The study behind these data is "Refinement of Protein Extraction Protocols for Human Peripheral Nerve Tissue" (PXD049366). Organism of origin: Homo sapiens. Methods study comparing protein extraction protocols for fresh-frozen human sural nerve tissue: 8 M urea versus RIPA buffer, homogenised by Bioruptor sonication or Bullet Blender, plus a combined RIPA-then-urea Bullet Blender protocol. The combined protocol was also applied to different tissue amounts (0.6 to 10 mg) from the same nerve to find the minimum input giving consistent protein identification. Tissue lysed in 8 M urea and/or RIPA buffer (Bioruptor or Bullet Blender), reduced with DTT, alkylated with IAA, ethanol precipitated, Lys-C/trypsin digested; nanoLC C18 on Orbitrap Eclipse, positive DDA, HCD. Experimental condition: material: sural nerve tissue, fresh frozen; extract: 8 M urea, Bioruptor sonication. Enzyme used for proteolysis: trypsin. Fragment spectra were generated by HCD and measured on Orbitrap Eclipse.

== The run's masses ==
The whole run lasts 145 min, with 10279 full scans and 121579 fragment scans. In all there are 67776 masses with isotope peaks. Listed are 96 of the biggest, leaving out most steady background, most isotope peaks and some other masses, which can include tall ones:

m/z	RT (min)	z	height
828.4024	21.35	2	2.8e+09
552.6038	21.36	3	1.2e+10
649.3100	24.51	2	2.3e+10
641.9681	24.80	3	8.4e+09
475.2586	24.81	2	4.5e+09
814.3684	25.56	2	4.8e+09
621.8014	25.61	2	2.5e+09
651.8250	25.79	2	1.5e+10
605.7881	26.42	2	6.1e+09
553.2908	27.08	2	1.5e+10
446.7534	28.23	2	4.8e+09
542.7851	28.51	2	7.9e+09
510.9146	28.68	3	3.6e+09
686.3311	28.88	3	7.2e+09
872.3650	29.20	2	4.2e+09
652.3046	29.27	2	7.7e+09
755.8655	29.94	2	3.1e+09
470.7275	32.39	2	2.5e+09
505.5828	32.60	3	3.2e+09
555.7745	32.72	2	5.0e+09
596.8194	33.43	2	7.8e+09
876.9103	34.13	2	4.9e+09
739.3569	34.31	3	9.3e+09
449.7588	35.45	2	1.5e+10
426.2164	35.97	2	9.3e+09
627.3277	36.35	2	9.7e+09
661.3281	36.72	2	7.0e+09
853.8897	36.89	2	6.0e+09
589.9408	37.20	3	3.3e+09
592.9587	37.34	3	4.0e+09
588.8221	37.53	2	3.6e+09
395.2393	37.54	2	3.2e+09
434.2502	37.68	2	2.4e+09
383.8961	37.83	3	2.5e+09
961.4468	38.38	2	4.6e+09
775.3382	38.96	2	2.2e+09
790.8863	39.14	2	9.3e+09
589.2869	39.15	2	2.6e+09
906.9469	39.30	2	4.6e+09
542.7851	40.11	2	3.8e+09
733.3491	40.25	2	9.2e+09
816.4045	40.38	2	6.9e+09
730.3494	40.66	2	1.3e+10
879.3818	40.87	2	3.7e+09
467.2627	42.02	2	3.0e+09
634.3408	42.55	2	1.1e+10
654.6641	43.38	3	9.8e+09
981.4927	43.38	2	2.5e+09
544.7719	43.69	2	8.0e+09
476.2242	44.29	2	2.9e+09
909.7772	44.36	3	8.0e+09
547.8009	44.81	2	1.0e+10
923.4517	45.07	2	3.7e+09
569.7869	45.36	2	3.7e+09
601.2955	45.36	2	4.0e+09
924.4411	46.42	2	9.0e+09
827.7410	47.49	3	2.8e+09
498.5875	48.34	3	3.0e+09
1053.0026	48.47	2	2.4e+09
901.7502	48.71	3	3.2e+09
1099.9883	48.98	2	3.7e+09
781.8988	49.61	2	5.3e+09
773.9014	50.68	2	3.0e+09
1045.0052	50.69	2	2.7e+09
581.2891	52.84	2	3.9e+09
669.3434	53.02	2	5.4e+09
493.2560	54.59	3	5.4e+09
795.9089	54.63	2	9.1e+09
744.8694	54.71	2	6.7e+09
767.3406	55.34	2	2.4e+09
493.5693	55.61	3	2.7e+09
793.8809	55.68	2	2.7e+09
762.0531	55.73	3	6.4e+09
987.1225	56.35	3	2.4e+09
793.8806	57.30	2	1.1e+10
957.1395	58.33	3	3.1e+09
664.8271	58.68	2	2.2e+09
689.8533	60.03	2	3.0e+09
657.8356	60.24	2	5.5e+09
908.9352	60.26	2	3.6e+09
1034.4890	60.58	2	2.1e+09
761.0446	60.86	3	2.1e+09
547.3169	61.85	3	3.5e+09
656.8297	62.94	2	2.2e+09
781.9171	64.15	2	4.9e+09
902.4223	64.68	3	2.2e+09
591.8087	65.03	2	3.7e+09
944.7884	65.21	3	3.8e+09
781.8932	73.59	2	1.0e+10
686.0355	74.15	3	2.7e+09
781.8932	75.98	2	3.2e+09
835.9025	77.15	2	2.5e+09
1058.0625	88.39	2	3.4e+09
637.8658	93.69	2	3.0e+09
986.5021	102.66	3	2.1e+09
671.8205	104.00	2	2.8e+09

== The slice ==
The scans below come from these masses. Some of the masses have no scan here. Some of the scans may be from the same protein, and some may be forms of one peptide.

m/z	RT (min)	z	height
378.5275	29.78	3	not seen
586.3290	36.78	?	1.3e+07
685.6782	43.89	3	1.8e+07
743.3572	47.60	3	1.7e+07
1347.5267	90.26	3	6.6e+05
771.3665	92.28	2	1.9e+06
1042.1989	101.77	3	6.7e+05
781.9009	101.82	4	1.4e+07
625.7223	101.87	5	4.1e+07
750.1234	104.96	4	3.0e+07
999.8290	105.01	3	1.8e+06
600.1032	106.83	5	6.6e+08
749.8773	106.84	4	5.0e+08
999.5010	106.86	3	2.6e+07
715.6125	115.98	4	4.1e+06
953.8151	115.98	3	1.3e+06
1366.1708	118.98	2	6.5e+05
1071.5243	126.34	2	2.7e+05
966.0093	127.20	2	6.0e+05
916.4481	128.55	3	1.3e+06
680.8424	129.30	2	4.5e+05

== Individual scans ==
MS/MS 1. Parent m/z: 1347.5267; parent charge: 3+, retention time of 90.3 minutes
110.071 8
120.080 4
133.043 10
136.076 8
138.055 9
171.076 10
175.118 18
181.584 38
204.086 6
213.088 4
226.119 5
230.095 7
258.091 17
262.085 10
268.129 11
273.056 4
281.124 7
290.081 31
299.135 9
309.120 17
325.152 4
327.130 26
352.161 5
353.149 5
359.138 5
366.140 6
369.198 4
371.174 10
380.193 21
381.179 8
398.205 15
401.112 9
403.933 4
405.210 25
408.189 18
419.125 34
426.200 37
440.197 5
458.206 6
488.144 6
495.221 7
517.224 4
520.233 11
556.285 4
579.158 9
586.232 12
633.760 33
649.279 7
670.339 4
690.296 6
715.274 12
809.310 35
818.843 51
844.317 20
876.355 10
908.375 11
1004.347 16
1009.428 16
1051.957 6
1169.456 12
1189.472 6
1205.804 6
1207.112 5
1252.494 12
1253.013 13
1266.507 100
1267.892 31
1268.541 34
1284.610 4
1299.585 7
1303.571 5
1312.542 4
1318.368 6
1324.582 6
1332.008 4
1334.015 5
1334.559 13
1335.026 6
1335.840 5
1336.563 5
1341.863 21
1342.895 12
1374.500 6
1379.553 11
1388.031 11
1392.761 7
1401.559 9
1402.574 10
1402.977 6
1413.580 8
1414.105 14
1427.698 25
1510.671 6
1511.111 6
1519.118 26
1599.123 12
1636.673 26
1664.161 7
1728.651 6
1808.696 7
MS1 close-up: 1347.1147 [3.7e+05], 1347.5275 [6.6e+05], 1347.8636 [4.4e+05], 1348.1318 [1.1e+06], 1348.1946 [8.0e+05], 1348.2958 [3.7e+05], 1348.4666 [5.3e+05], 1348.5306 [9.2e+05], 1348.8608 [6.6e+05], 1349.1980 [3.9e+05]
Proposed sequence: [Gln->pyro-Glu]-QNTVC[Carbamidomethyl]EEC[Carbamidomethyl]PDGTYSDEANHVDPC[Carbamidomethyl]LPC[Carbamidomethyl]TVC[Carbamidomethyl]EDTER, confident, 99%
Fragment assignments: 110.07 imm H | 133.04 imm C(cam) | 136.08 imm Y | 175.12 y1 | 213.09 internal-PD | 230.10 internal-C[Carbamidomethyl]P-CO | 258.09 internal-C[Carbamidomethyl]P | 262.09 internal-C[Carbamidomethyl]T | 290.08 internal-C[Carbamidomethyl]E | 299.14 a3 | 309.12 b3-H2O | 327.13 b3 | 352.16 internal-HVD | 359.14 internal-PC[Carbamidomethyl]T | 371.17 internal-PC[Carbamidomethyl]L | 398.21 a4 | 401.11 internal-C[Carbamidomethyl]EE-H2O | 405.21 y3 | 408.19 b4-H2O | 419.13 internal-C[Carbamidomethyl]EE | 426.20 b4 | 458.21 internal-PC[Carbamidomethyl]TV | 520.23 y4 | 579.16 internal-C[Carbamidomethyl]EEC[Carbamidomethyl] | 586.23 b5 | 633.76 y10++ | 649.28 y5 | 690.30 y11++ | 715.27 b6 | 809.31 y6 | 818.84 y13++ | 844.32 b7 | 876.36 y14++ | 908.38 y7 | 1004.35 b8 | 1009.43 y8 | 1169.46 y9 | 1252.49 y21++ | 1266.51 y10 | 1341.86 prec-NH3+++ | 1374.50 b12 | 1388.03 b24++ | 1519.12 y26++ | 1599.12 y27++ | 1636.67 y13

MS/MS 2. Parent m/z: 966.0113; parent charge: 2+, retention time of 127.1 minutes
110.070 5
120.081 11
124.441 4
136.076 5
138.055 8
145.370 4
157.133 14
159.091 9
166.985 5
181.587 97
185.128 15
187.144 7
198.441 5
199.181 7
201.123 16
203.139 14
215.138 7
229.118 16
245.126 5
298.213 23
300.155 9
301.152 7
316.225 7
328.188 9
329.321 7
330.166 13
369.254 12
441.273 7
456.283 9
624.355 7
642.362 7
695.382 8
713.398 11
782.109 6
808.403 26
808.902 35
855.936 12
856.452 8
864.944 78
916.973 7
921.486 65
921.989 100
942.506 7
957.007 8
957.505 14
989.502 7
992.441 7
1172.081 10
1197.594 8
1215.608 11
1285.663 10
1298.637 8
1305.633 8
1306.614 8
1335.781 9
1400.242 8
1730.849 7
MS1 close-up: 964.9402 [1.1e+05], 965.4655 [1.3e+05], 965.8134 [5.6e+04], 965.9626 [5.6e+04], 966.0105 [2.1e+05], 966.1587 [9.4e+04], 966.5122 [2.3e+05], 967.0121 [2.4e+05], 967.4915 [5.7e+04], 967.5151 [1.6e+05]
Proposed sequence: ALLASWATQDSATLDALLA, confident, 99%
Fragment assignments: 157.13 a2 | 159.09 imm W | 185.13 b2 | 203.14 y2 | 298.21 b3 | 300.16 internal-LDA | 301.15 internal-ATQ | 316.23 y3 | 330.17 internal-TLD | 369.25 b4 | 456.28 b5 | 624.36 b6-H2O | 642.36 b6 | 695.38 b7-H2O | 713.40 b7 | 942.51 b9 | 957.01 prec-H2O++ | 957.51 prec-NH3++ | 989.50 y10 | 1197.59 b12-H2O | 1215.61 b12 | 1298.64 b13-H2O

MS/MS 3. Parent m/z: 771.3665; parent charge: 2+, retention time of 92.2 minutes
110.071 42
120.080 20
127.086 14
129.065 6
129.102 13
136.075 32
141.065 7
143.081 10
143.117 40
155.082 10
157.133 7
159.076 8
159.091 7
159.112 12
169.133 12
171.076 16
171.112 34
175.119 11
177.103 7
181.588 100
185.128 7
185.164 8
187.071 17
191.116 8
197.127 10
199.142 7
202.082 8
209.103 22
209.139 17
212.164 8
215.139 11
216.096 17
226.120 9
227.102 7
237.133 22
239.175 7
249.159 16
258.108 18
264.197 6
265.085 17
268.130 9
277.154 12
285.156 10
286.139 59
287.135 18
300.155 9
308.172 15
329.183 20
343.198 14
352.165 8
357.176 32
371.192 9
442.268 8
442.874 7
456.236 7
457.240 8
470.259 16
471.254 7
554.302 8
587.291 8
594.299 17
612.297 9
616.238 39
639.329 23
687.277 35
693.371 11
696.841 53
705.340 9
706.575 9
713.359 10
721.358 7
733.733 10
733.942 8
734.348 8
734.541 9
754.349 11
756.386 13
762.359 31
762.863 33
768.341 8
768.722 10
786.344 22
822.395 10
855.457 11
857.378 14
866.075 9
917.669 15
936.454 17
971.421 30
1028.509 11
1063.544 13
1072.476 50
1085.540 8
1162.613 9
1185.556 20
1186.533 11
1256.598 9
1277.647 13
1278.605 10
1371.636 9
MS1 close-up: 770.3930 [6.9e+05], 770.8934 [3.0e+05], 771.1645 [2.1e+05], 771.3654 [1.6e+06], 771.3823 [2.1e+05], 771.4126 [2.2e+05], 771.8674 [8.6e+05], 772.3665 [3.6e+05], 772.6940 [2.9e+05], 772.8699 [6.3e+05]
Proposed sequence: VADALTNAVAHVDDM, confident, 99%
Fragment assignments: 110.07 imm H | 143.12 a2 | 157.13 internal-AL-CO | 159.08 internal-AD-CO | 171.11 b2 | 185.13 internal-AL | 187.07 internal-AD | 197.13 internal-LT-H2O | 209.10 internal-AH | 209.14 internal-HV-CO | 215.14 internal-LT | 216.10 internal-TN | 237.13 internal-HV | 258.11 internal-ADA | 265.09 y2 | 268.13 b3-H2O | 285.16 internal-NAV | 286.14 b3 | 287.14 internal-TNA | 300.16 internal-DAL | 308.17 internal-VAH | 329.18 a4 | 357.18 b4 | 371.19 internal-ADAL | 442.27 a5 | 470.26 b5 | 616.24 y5 | 639.33 b13++ | 687.28 y6 | 696.84 b14++ | 756.39 b8 | 762.36 prec-H2O++ | 762.86 prec-H2O++ 13C | 768.34 y7-H2O | 786.34 y7 | 855.46 b9 | 857.38 y8 | 971.42 y9 | 1063.54 b11 | 1072.48 y10 | 1162.61 b12 | 1185.56 y11 | 1256.60 y12 | 1277.65 b13

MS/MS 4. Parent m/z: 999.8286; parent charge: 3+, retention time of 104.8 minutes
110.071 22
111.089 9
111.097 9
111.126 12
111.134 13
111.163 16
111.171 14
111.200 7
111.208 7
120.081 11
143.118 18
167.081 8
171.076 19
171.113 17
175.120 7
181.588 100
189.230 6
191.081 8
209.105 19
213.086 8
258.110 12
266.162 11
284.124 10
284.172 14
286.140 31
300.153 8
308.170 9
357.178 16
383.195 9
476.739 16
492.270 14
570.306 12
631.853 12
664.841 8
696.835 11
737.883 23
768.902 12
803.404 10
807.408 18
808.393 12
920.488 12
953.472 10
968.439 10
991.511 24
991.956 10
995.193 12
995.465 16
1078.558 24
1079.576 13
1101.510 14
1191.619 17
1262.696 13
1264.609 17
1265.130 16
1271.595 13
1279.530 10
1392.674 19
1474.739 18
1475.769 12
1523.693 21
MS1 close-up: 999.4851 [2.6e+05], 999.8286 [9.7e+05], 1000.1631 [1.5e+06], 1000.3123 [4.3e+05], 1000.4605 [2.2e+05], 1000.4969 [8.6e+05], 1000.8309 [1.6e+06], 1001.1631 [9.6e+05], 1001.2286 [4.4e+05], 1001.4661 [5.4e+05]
Compared with scan 3, this peptide measures about 1455.75 Da heavier. The peaks in common include that scan's b2, b3, b4 and b14++.
Proposed sequence: VADALTNAVAHVDDMPN[Deamidated]ALSALSDLHAHK, probable, 90%
Fragment assignments: 110.07 imm H | 143.12 a2 | 171.11 b2 | 258.11 internal-ADA | 266.16 y2-H2O | 284.12 internal-PN[Deamidated]A | 284.17 y2 | 286.14 b3 | 300.15 internal-DAL | 308.17 internal-VAH | 357.18 b4 | 492.27 y4 | 631.85 y12++ | 696.84 b14++ | 737.88 y14++ | 803.40 y15++ | 807.41 y7 | 920.49 y8 | 995.47 b20-NH3++ | 1078.56 y10 | 1262.70 y12 | 1264.61 y24++ | 1392.67 b14 | 1474.74 y14 | 1523.69 b15

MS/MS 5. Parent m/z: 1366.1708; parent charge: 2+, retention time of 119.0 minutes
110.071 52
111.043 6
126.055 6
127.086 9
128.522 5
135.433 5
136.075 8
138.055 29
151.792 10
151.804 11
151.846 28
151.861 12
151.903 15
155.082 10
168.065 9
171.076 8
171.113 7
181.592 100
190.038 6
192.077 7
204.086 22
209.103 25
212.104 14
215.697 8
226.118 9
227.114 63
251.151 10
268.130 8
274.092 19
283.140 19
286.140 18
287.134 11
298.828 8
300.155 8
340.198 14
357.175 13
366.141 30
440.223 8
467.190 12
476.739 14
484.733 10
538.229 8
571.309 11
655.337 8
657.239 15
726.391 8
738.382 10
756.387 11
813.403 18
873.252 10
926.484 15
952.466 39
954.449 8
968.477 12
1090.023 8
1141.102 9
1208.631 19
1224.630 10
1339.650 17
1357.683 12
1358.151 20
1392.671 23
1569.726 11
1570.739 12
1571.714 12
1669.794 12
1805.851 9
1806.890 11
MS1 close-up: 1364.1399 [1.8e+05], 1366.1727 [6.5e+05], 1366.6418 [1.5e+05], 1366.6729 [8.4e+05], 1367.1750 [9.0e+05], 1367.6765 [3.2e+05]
Compared with scan 3, the neutral mass is about 1189.61 Da heavier. Recurring here: that scan's b2, b3, b4 and b8.
Proposed sequence: VADALTNAVAHVDDMPNALSALSDLHA, confident, 99%
Fragment assignments: 110.07 imm H | 171.11 b2 | 209.10 y2-H2O | 227.11 y2 | 268.13 b3-H2O | 283.14 internal-PNA | 286.14 b3 | 287.13 internal-TNA | 300.16 internal-DAL | 340.20 y3 | 357.18 b4 | 467.19 internal-HVDD | 571.31 b6 | 655.34 y6 | 738.38 b8-H2O | 756.39 b8 | 813.40 y8 | 926.48 b10 | 1208.63 y12 | 1339.65 y13 | 1392.67 b14 | 1569.73 y15 | 1570.74 y15 13C | 1805.85 b18

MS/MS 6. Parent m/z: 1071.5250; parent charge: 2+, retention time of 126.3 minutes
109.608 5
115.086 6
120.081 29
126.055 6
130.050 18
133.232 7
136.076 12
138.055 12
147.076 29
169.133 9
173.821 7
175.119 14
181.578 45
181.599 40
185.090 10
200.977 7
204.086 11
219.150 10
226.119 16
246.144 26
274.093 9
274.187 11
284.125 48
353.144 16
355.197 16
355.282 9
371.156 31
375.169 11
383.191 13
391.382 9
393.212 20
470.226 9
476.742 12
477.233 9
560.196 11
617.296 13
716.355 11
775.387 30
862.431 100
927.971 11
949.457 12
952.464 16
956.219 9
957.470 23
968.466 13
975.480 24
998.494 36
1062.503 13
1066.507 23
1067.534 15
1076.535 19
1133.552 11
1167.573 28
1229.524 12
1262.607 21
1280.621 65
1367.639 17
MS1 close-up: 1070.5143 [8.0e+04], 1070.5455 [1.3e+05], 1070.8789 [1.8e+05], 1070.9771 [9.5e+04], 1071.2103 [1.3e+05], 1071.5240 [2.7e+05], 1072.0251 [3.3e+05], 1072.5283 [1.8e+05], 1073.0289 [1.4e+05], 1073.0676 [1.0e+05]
Proposed sequence: ESATITC[Carbamidomethyl]LVTGFSPADVFVQ, probable, 90%
Fragment assignments: 120.08 imm F | 130.05 y1-NH3 | 147.08 y1 | 185.09 internal-SP | 246.14 y2 | 284.13 internal-PAD | 371.16 b4-H2O | 375.17 internal-ITC[Carbamidomethyl] | 383.19 internal-PADV | 393.21 y3 | 775.39 y7 | 862.43 y8 | 957.47 b9-H2O | 975.48 b9 | 1062.50 prec-H2O++ | 1066.51 y10 | 1076.54 b10 | 1133.55 b11 | 1167.57 y11 | 1262.61 b12-H2O | 1280.62 b12 | 1367.64 b13

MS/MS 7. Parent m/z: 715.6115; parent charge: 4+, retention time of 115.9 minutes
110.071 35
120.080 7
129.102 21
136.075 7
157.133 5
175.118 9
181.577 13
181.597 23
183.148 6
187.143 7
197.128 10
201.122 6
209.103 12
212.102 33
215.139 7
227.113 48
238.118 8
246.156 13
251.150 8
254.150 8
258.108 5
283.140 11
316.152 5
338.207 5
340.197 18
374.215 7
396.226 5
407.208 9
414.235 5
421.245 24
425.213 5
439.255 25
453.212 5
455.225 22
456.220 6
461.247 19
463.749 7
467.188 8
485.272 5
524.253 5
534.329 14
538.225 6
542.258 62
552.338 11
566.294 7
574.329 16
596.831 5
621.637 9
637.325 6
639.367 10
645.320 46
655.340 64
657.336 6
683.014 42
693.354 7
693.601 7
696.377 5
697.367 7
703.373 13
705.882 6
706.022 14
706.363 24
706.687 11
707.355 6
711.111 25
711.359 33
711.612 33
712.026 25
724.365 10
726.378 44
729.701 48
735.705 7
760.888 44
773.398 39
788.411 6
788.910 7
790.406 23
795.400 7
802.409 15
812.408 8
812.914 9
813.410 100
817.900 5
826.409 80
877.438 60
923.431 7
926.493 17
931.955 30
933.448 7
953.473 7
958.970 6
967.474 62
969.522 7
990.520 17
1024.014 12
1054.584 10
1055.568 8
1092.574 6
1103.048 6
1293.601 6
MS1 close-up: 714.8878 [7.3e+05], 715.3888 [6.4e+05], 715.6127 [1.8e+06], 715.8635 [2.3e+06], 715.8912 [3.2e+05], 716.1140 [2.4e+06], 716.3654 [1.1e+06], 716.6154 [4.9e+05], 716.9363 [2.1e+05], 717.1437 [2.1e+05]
Relative to scan 5, the neutral mass is about 128.09 Da heavier. Recurring here: scan 5's y2, y3, y6 and y8. Shifted by that mass: that scan's b3 to 414.24 (b4 here), b4 to 485.27 (b5 here), b10 to 1054.58 (b11 here).
Proposed sequence: KVADALTNAVAHVDDMPNALSALSDLHA, confident, 99%
Fragment assignments: 110.07 imm H | 187.14 internal-LT-CO | 197.13 internal-LT-H2O | 201.12 internal-LS | 209.10 y2-H2O | 212.10 internal-PN | 215.14 internal-LT | 227.11 y2 | 251.15 internal-LH | 258.11 internal-ADA | 283.14 internal-PNA | 316.15 internal-LSD | 340.20 y3 | 396.23 b4-H2O | 407.21 y8++ | 414.24 b4 | 453.21 internal-SDLH | 455.23 y4 | 463.75 y9++ | 467.19 internal-HVDD | 485.27 b5 | 542.26 y5 | 621.64 b18+++ | 637.33 y6-H2O | 645.32 b19+++ | 655.34 y6 | 683.01 b20+++ | 703.37 b14++ | 711.11 prec-H2O++++ | 711.36 prec-NH3++++ | 711.61 prec-NH3++++ 13C | 712.03 b21+++ | 726.38 y7 | 735.71 b22+++ | 760.89 b15++ | 773.40 b23+++ | 795.40 y8-H2O | 802.41 b24+++ | 813.41 y8 | 817.90 b16-NH3++ | 826.41 b16++ | 926.49 y9 | 931.96 b18++ | 958.97 b19-NH3++ | 967.47 b19++ | 1024.01 b20++ | 1054.58 b11 | 1103.05 b22++

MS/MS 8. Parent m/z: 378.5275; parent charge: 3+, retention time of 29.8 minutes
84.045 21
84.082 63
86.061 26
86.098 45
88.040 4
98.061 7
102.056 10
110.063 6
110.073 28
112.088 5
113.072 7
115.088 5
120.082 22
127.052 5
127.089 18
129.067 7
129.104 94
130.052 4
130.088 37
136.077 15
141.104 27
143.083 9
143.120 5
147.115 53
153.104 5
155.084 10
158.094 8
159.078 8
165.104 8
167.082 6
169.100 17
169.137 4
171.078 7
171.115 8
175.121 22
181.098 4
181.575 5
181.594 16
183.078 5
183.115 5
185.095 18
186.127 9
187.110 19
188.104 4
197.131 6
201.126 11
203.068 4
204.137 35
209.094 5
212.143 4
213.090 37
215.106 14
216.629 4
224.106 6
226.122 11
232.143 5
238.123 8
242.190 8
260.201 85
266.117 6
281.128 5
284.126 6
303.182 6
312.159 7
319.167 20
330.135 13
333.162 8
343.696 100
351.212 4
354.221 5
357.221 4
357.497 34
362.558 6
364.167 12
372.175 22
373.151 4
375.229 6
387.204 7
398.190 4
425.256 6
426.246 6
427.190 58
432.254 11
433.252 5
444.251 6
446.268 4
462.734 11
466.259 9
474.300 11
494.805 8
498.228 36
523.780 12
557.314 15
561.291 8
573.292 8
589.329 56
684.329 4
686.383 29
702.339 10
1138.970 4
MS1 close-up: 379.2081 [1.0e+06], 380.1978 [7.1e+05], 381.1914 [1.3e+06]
Proposed sequence: SDKLEELDGK, confident, 99%
Fragment assignments: 84.05 imm E-H2O | 84.08 imm K-NH3 | 86.10 imm L/I | 88.04 imm D | 102.06 imm E | 129.10 y1-H2O | 130.09 y1-NH3 | 147.12 y1 | 186.13 y2-H2O | 187.11 y2-NH3 | 203.07 b2 | 204.14 y2 | 216.63 y4++ | 319.17 y3 | 426.25 b4-H2O | 432.25 y4 | 444.25 b4 | 466.26 y8++ | 523.78 y9++ | 561.29 y5 | 573.29 b5 | 684.33 b6-H2O | 702.34 b6

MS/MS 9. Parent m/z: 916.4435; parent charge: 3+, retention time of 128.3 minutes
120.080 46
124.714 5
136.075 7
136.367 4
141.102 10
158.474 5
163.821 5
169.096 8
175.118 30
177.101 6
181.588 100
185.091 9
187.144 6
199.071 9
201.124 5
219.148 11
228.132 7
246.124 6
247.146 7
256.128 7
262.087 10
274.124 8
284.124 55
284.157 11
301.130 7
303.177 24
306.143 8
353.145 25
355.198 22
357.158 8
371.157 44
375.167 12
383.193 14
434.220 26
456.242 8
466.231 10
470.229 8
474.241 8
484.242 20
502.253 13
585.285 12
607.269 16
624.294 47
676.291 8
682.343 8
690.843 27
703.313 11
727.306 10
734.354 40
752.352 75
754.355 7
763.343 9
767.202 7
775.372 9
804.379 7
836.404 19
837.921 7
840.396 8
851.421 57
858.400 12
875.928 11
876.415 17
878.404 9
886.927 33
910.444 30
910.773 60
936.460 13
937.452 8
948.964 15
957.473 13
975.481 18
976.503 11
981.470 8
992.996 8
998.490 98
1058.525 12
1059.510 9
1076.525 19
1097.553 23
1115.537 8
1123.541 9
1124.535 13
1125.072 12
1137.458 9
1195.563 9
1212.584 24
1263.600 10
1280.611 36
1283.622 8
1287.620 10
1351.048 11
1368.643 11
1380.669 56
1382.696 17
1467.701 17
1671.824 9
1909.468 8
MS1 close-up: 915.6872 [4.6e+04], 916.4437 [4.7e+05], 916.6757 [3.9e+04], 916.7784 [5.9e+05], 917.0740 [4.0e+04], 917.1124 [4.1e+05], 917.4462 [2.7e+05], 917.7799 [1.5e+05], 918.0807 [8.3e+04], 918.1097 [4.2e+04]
Against scan 6, the neutral mass is about 605.27 Da heavier. Recurring here: that scan's b9, b10 and b12. Moved by the same mass: that scan's y1 to 752.35 (y5 here), y2 to 851.42 (y6 here), y3 to 998.49 (y7 here), y7 to 1380.67 (y11 here), y8 to 1467.70 (y12 here).
Proposed sequence: ESATITC[Carbamidomethyl]LVTGFSPADVFVQW[Trp->Kynurenin]MQR, probable, 90%
Fragment assignments: 120.08 imm F | 141.10 internal-PA-CO | 169.10 internal-PA | 175.12 y1 | 185.09 internal-SP | 199.07 b2-H2O | 201.12 internal-VT | 219.15 internal-VF-CO | 228.13 internal-VQ | 247.15 internal-VF | 256.13 internal-SPA | 262.09 internal-TC[Carbamidomethyl] | 274.12 internal-C[Carbamidomethyl]L | 284.12 internal-PAD | 303.18 y2 | 306.14 internal-TGF | 357.16 internal-ITC[Carbamidomethyl]-H2O | 371.16 b4-H2O | 375.17 internal-ITC[Carbamidomethyl] | 383.19 internal-PADV | 434.22 y3 | 474.24 internal-TC[Carbamidomethyl]LV | 484.24 b5-H2O | 502.25 b5 | 585.29 b6-H2O | 607.27 y4-NH3 | 624.29 y4 | 690.84 y11++ | 734.35 y12++ | 752.35 y5 | 763.34 b7 | 836.40 y14++ | 851.42 y6 | 858.40 b8-H2O | 876.42 b8 | 878.40 y15-NH3++ | 886.93 y15++ | 910.44 prec-H2O+++ | 910.77 prec-NH3+++ | 936.46 y16++ | 957.47 b9-H2O | 975.48 b9 | 981.47 y7-NH3 | 993.00 y17++ | 998.49 y7 | 1058.53 b10-H2O | 1076.53 b10 | 1097.55 y8 | 1115.54 b11-H2O | 1123.54 y19++ | 1195.56 y9-NH3 | 1212.58 y9 | 1280.61 b12 | 1283.62 y10 | 1380.67 y11 | 1467.70 y12

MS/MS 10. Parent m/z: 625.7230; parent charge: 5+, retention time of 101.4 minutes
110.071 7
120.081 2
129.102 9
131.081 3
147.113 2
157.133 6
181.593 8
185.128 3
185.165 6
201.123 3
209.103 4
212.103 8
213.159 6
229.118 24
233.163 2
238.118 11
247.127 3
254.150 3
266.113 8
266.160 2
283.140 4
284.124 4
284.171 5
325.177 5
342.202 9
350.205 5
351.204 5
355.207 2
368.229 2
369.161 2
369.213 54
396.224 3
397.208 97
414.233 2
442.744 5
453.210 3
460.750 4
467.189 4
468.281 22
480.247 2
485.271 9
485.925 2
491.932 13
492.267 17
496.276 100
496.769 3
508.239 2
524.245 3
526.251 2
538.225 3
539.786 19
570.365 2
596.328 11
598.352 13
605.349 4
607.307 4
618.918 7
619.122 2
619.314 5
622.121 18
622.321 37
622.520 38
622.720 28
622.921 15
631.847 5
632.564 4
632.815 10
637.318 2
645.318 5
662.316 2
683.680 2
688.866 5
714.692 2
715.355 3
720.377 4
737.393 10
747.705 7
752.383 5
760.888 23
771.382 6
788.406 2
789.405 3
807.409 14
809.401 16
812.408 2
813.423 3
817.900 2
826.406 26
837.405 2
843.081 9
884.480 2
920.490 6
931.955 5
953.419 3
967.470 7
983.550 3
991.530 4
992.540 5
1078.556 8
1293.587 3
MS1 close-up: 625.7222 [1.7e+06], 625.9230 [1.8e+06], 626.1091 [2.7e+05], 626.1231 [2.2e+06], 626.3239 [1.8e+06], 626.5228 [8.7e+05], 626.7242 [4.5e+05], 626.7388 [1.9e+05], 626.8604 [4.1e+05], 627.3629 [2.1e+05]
Against scan 7, this peptide measures about 265.16 Da heavier. Shared peaks include that scan's b4, b5, b15++, b16++, b18++, b19++ and b19+++. Shifted by that mass: scan 7's y2 to 492.27 (y4 here), y3 to 605.35 (y5 here), y4 to 720.38 (y6 here), y5 to 807.41 (y7 here), y6 to 920.49 (y8 here).
Proposed sequence: KVADALTNAVAHVDDMPNALSALSDLHAHK, confident, 99%
Fragment assignments: 110.07 imm H | 129.10 y1-H2O | 147.11 y1 | 157.13 internal-AL-CO | 185.13 internal-AL | 201.12 internal-LS | 209.10 internal-AH | 212.10 internal-PN | 229.12 internal-DL | 266.16 y2-H2O | 283.14 internal-PNA | 284.17 y2 | 350.21 b7++ | 355.21 y3 | 396.22 b4-H2O | 397.21 b4-NH3 | 414.23 b4 | 442.74 b9++ | 453.21 internal-SDLH | 460.75 y8++ | 467.19 internal-HVDD | 485.27 b5 | 491.93 y14+++ | 492.27 y4 | 539.79 y10++ | 596.33 b12++ | 598.35 b6 | 605.35 y5 | 622.12 prec-H2O^5 | 622.32 prec-NH3^5 | 622.52 prec-NH3^5 13C | 622.72 prec-NH3^5 13C2 | 622.92 prec-NH3^5 13C3 | 631.85 y12++ | 645.32 b19+++ | 688.87 y13++ | 720.38 y6 | 737.39 y14++ | 747.71 y21+++ | 760.89 b15++ | 771.38 y22+++ | 789.41 y7-H2O | 807.41 y7 | 809.40 y23+++ | 817.90 b16-NH3++ | 826.41 b16++ | 843.08 y24+++ | 884.48 b9 | 920.49 y8 | 931.96 b18++ | 967.47 b19++ | 983.55 b10 | 991.53 y9 | 992.54 y9 13C | 1078.56 y10

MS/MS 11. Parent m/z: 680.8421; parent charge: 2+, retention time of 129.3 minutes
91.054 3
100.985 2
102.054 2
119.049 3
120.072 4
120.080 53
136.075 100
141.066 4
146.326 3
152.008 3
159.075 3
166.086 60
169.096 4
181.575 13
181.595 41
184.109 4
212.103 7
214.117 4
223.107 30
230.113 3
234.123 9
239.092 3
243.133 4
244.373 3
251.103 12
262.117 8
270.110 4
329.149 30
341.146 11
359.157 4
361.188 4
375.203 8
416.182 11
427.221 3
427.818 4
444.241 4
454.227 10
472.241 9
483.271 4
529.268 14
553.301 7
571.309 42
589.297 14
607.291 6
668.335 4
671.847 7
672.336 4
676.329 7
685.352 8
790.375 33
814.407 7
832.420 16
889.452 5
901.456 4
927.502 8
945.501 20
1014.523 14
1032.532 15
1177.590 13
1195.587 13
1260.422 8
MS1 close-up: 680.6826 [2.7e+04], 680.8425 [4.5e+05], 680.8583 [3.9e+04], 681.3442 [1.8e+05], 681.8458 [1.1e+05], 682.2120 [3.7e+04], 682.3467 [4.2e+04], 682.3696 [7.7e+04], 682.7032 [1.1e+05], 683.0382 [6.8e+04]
Proposed sequence: AGTELVNFLSYF, confident, 99%
Fragment assignments: 102.05 imm E | 120.08 imm F | 136.08 imm Y | 141.07 internal-GT-H2O | 159.08 internal-GT | 166.09 y1 | 212.10 b3-H2O | 214.12 internal-VN | 223.11 internal-SY-CO | 230.11 b3 | 234.12 internal-NF-CO | 243.13 internal-EL | 251.10 internal-SY | 262.12 internal-NF | 329.15 y2 | 341.15 b4-H2O | 359.16 b4 | 361.19 internal-VNF | 375.20 internal-NFL | 416.18 y3 | 454.23 b5-H2O | 472.24 b5 | 529.27 y4 | 553.30 b6-H2O | 571.31 b6 | 668.34 b7-NH3 | 671.85 prec-H2O++ | 672.34 prec-NH3++ | 676.33 y5 | 685.35 b7 | 790.38 y6 | 814.41 b8-H2O | 832.42 b8 | 889.45 y7 | 927.50 b9-H2O | 945.50 b9 | 1014.52 b10-H2O | 1032.53 b10 | 1177.59 b11-H2O | 1195.59 b11

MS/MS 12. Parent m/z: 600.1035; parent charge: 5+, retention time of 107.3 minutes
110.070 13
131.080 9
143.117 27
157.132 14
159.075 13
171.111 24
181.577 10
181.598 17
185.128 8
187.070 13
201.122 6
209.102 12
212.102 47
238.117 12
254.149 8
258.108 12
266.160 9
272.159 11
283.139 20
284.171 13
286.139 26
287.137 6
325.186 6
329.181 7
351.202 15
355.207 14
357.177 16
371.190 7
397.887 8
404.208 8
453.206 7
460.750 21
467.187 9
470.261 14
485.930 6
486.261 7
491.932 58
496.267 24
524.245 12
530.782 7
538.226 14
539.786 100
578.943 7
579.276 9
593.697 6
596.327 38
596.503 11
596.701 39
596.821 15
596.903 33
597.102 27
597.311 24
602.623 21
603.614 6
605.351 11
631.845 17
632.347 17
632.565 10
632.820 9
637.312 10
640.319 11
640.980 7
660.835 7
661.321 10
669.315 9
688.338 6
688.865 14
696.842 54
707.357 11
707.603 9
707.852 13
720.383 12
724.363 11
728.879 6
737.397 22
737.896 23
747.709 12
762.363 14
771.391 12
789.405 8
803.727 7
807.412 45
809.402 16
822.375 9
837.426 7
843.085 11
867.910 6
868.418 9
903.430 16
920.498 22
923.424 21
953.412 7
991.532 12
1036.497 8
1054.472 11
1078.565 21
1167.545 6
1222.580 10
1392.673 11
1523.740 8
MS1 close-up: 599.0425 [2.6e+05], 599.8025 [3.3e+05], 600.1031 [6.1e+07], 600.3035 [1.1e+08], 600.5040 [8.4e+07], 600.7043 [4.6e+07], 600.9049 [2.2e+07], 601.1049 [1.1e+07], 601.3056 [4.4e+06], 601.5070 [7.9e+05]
Compared with scan 4, the neutral mass is about 0.98 Da lighter. Shared peaks include that scan's b4, b14, b14++, y2, y7, y8, y10 and y12++. Shifted by that mass, divided by the ion's charge: that scan's y14++ to 737.40.
Proposed sequence: VADALTNAVAHVDDMPNALSALSDLHAHK, confident, 99%
Fragment assignments: 110.07 imm H | 131.08 internal-SA-CO | 143.12 a2 | 157.13 internal-AL-CO | 159.08 internal-SA | 171.11 b2 | 185.13 internal-AL | 187.07 internal-AD | 201.12 internal-LS | 209.10 internal-AH | 212.10 internal-PN | 254.15 internal-ALS-H2O | 258.11 internal-ADA | 266.16 y2-H2O | 272.16 internal-ALS | 283.14 internal-PNA | 284.17 y2 | 286.14 b3 | 287.14 internal-TNA | 329.18 a4 | 355.21 y3 | 357.18 b4 | 371.19 internal-ADAL | 397.89 y11+++ | 404.21 y7++ | 453.21 internal-SDLH | 460.75 y8++ | 467.19 internal-HVDD | 470.26 b5 | 491.93 y14+++ | 496.27 y9++ | 530.78 y10-H2O++ | 539.79 y10++ | 596.33 y11++ | 596.50 prec-H2O^5 | 596.70 prec-NH3^5 | 596.90 prec-NH3^5 13C | 597.10 prec-NH3^5 13C2 | 605.35 y5 | 631.85 y12++ | 632.35 y12++ 13C | 688.87 y13++ | 696.84 b14++ | 720.38 y6 | 728.88 y14-NH3++ | 737.40 y14++ | 737.90 y14++ 13C | 747.71 y21+++ | 762.36 b15++ | 771.39 y22+++ | 789.41 y7-H2O | 807.41 y7 | 809.40 y23+++ | 843.09 y24+++ | 867.91 b17++ | 868.42 b17++ 13C | 903.43 b18++ | 920.50 y8 | 991.53 y9 | 1078.57 y10 | 1392.67 b14

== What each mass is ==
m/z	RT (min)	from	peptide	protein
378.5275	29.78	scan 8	SDKLEELDGK	EMILIN2
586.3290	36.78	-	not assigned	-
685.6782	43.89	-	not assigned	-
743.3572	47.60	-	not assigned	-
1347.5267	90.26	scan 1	[Gln->pyro-Glu]-QNTVC[Carbamidomethyl]EEC[Carbamidomethyl]PDGTYSDEANHVDPC[Carbamidomethyl]LPC[Carbamidomethyl]TVC[Carbamidomethyl]EDTER	NGFR
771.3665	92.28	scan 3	VADALTNAVAHVDDM	HBA1 (or a close relative)
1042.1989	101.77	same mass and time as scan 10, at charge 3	KVADALTNAVAHVDDMPNALSALSDLHAHK	HBA1 (or a close relative)
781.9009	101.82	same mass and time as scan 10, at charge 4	KVADALTNAVAHVDDMPNALSALSDLHAHK	HBA1 (or a close relative)
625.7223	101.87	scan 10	KVADALTNAVAHVDDMPNALSALSDLHAHK	HBA1 (or a close relative)
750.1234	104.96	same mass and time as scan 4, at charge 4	VADALTNAVAHVDDMPN[Deamidated]ALSALSDLHAHK	HBA1 (or a close relative)
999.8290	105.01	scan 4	VADALTNAVAHVDDMPN[Deamidated]ALSALSDLHAHK	HBA1 (or a close relative)
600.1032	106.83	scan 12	VADALTNAVAHVDDMPNALSALSDLHAHK	HBA1 (or a close relative)
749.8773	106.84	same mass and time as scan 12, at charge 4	VADALTNAVAHVDDMPNALSALSDLHAHK	HBA1 (or a close relative)
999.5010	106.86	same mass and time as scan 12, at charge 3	VADALTNAVAHVDDMPNALSALSDLHAHK	HBA1 (or a close relative)
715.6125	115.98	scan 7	KVADALTNAVAHVDDMPNALSALSDLHA	HBA1 (or a close relative)
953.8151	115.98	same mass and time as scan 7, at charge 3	KVADALTNAVAHVDDMPNALSALSDLHA	HBA1 (or a close relative)
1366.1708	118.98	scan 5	VADALTNAVAHVDDMPNALSALSDLHA	HBA1 (or a close relative)
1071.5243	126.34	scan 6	ESATITC[Carbamidomethyl]LVTGFSPADVFVQ	IGHM (or a close relative)
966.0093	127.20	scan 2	ALLASWATQDSATLDALLA	NGFR
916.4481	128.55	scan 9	ESATITC[Carbamidomethyl]LVTGFSPADVFVQW[Trp->Kynurenin]MQR	IGHM (or a close relative)
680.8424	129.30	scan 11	AGTELVNFLSYF	APOA2

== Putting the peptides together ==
- Scans 1 and 2: 2 peptides of Tumor necrosis factor receptor superfamily member 16 (NGFR, P08138). These scans cover residues 142-175 and 385-403 of its 427 residues.
- Scans 3, 4, 5, 7, 10 and 12: 5 peptides of Hemoglobin subunit alpha (HBA1, P69905). These scans cover residues 62-91 of its 142 residues.
- Scans 6 and 9: 2 peptides of Immunoglobulin heavy constant mu (IGHM, P01871). These scans cover residues 345-368 of its 474 residues. Each could also come from a close relative.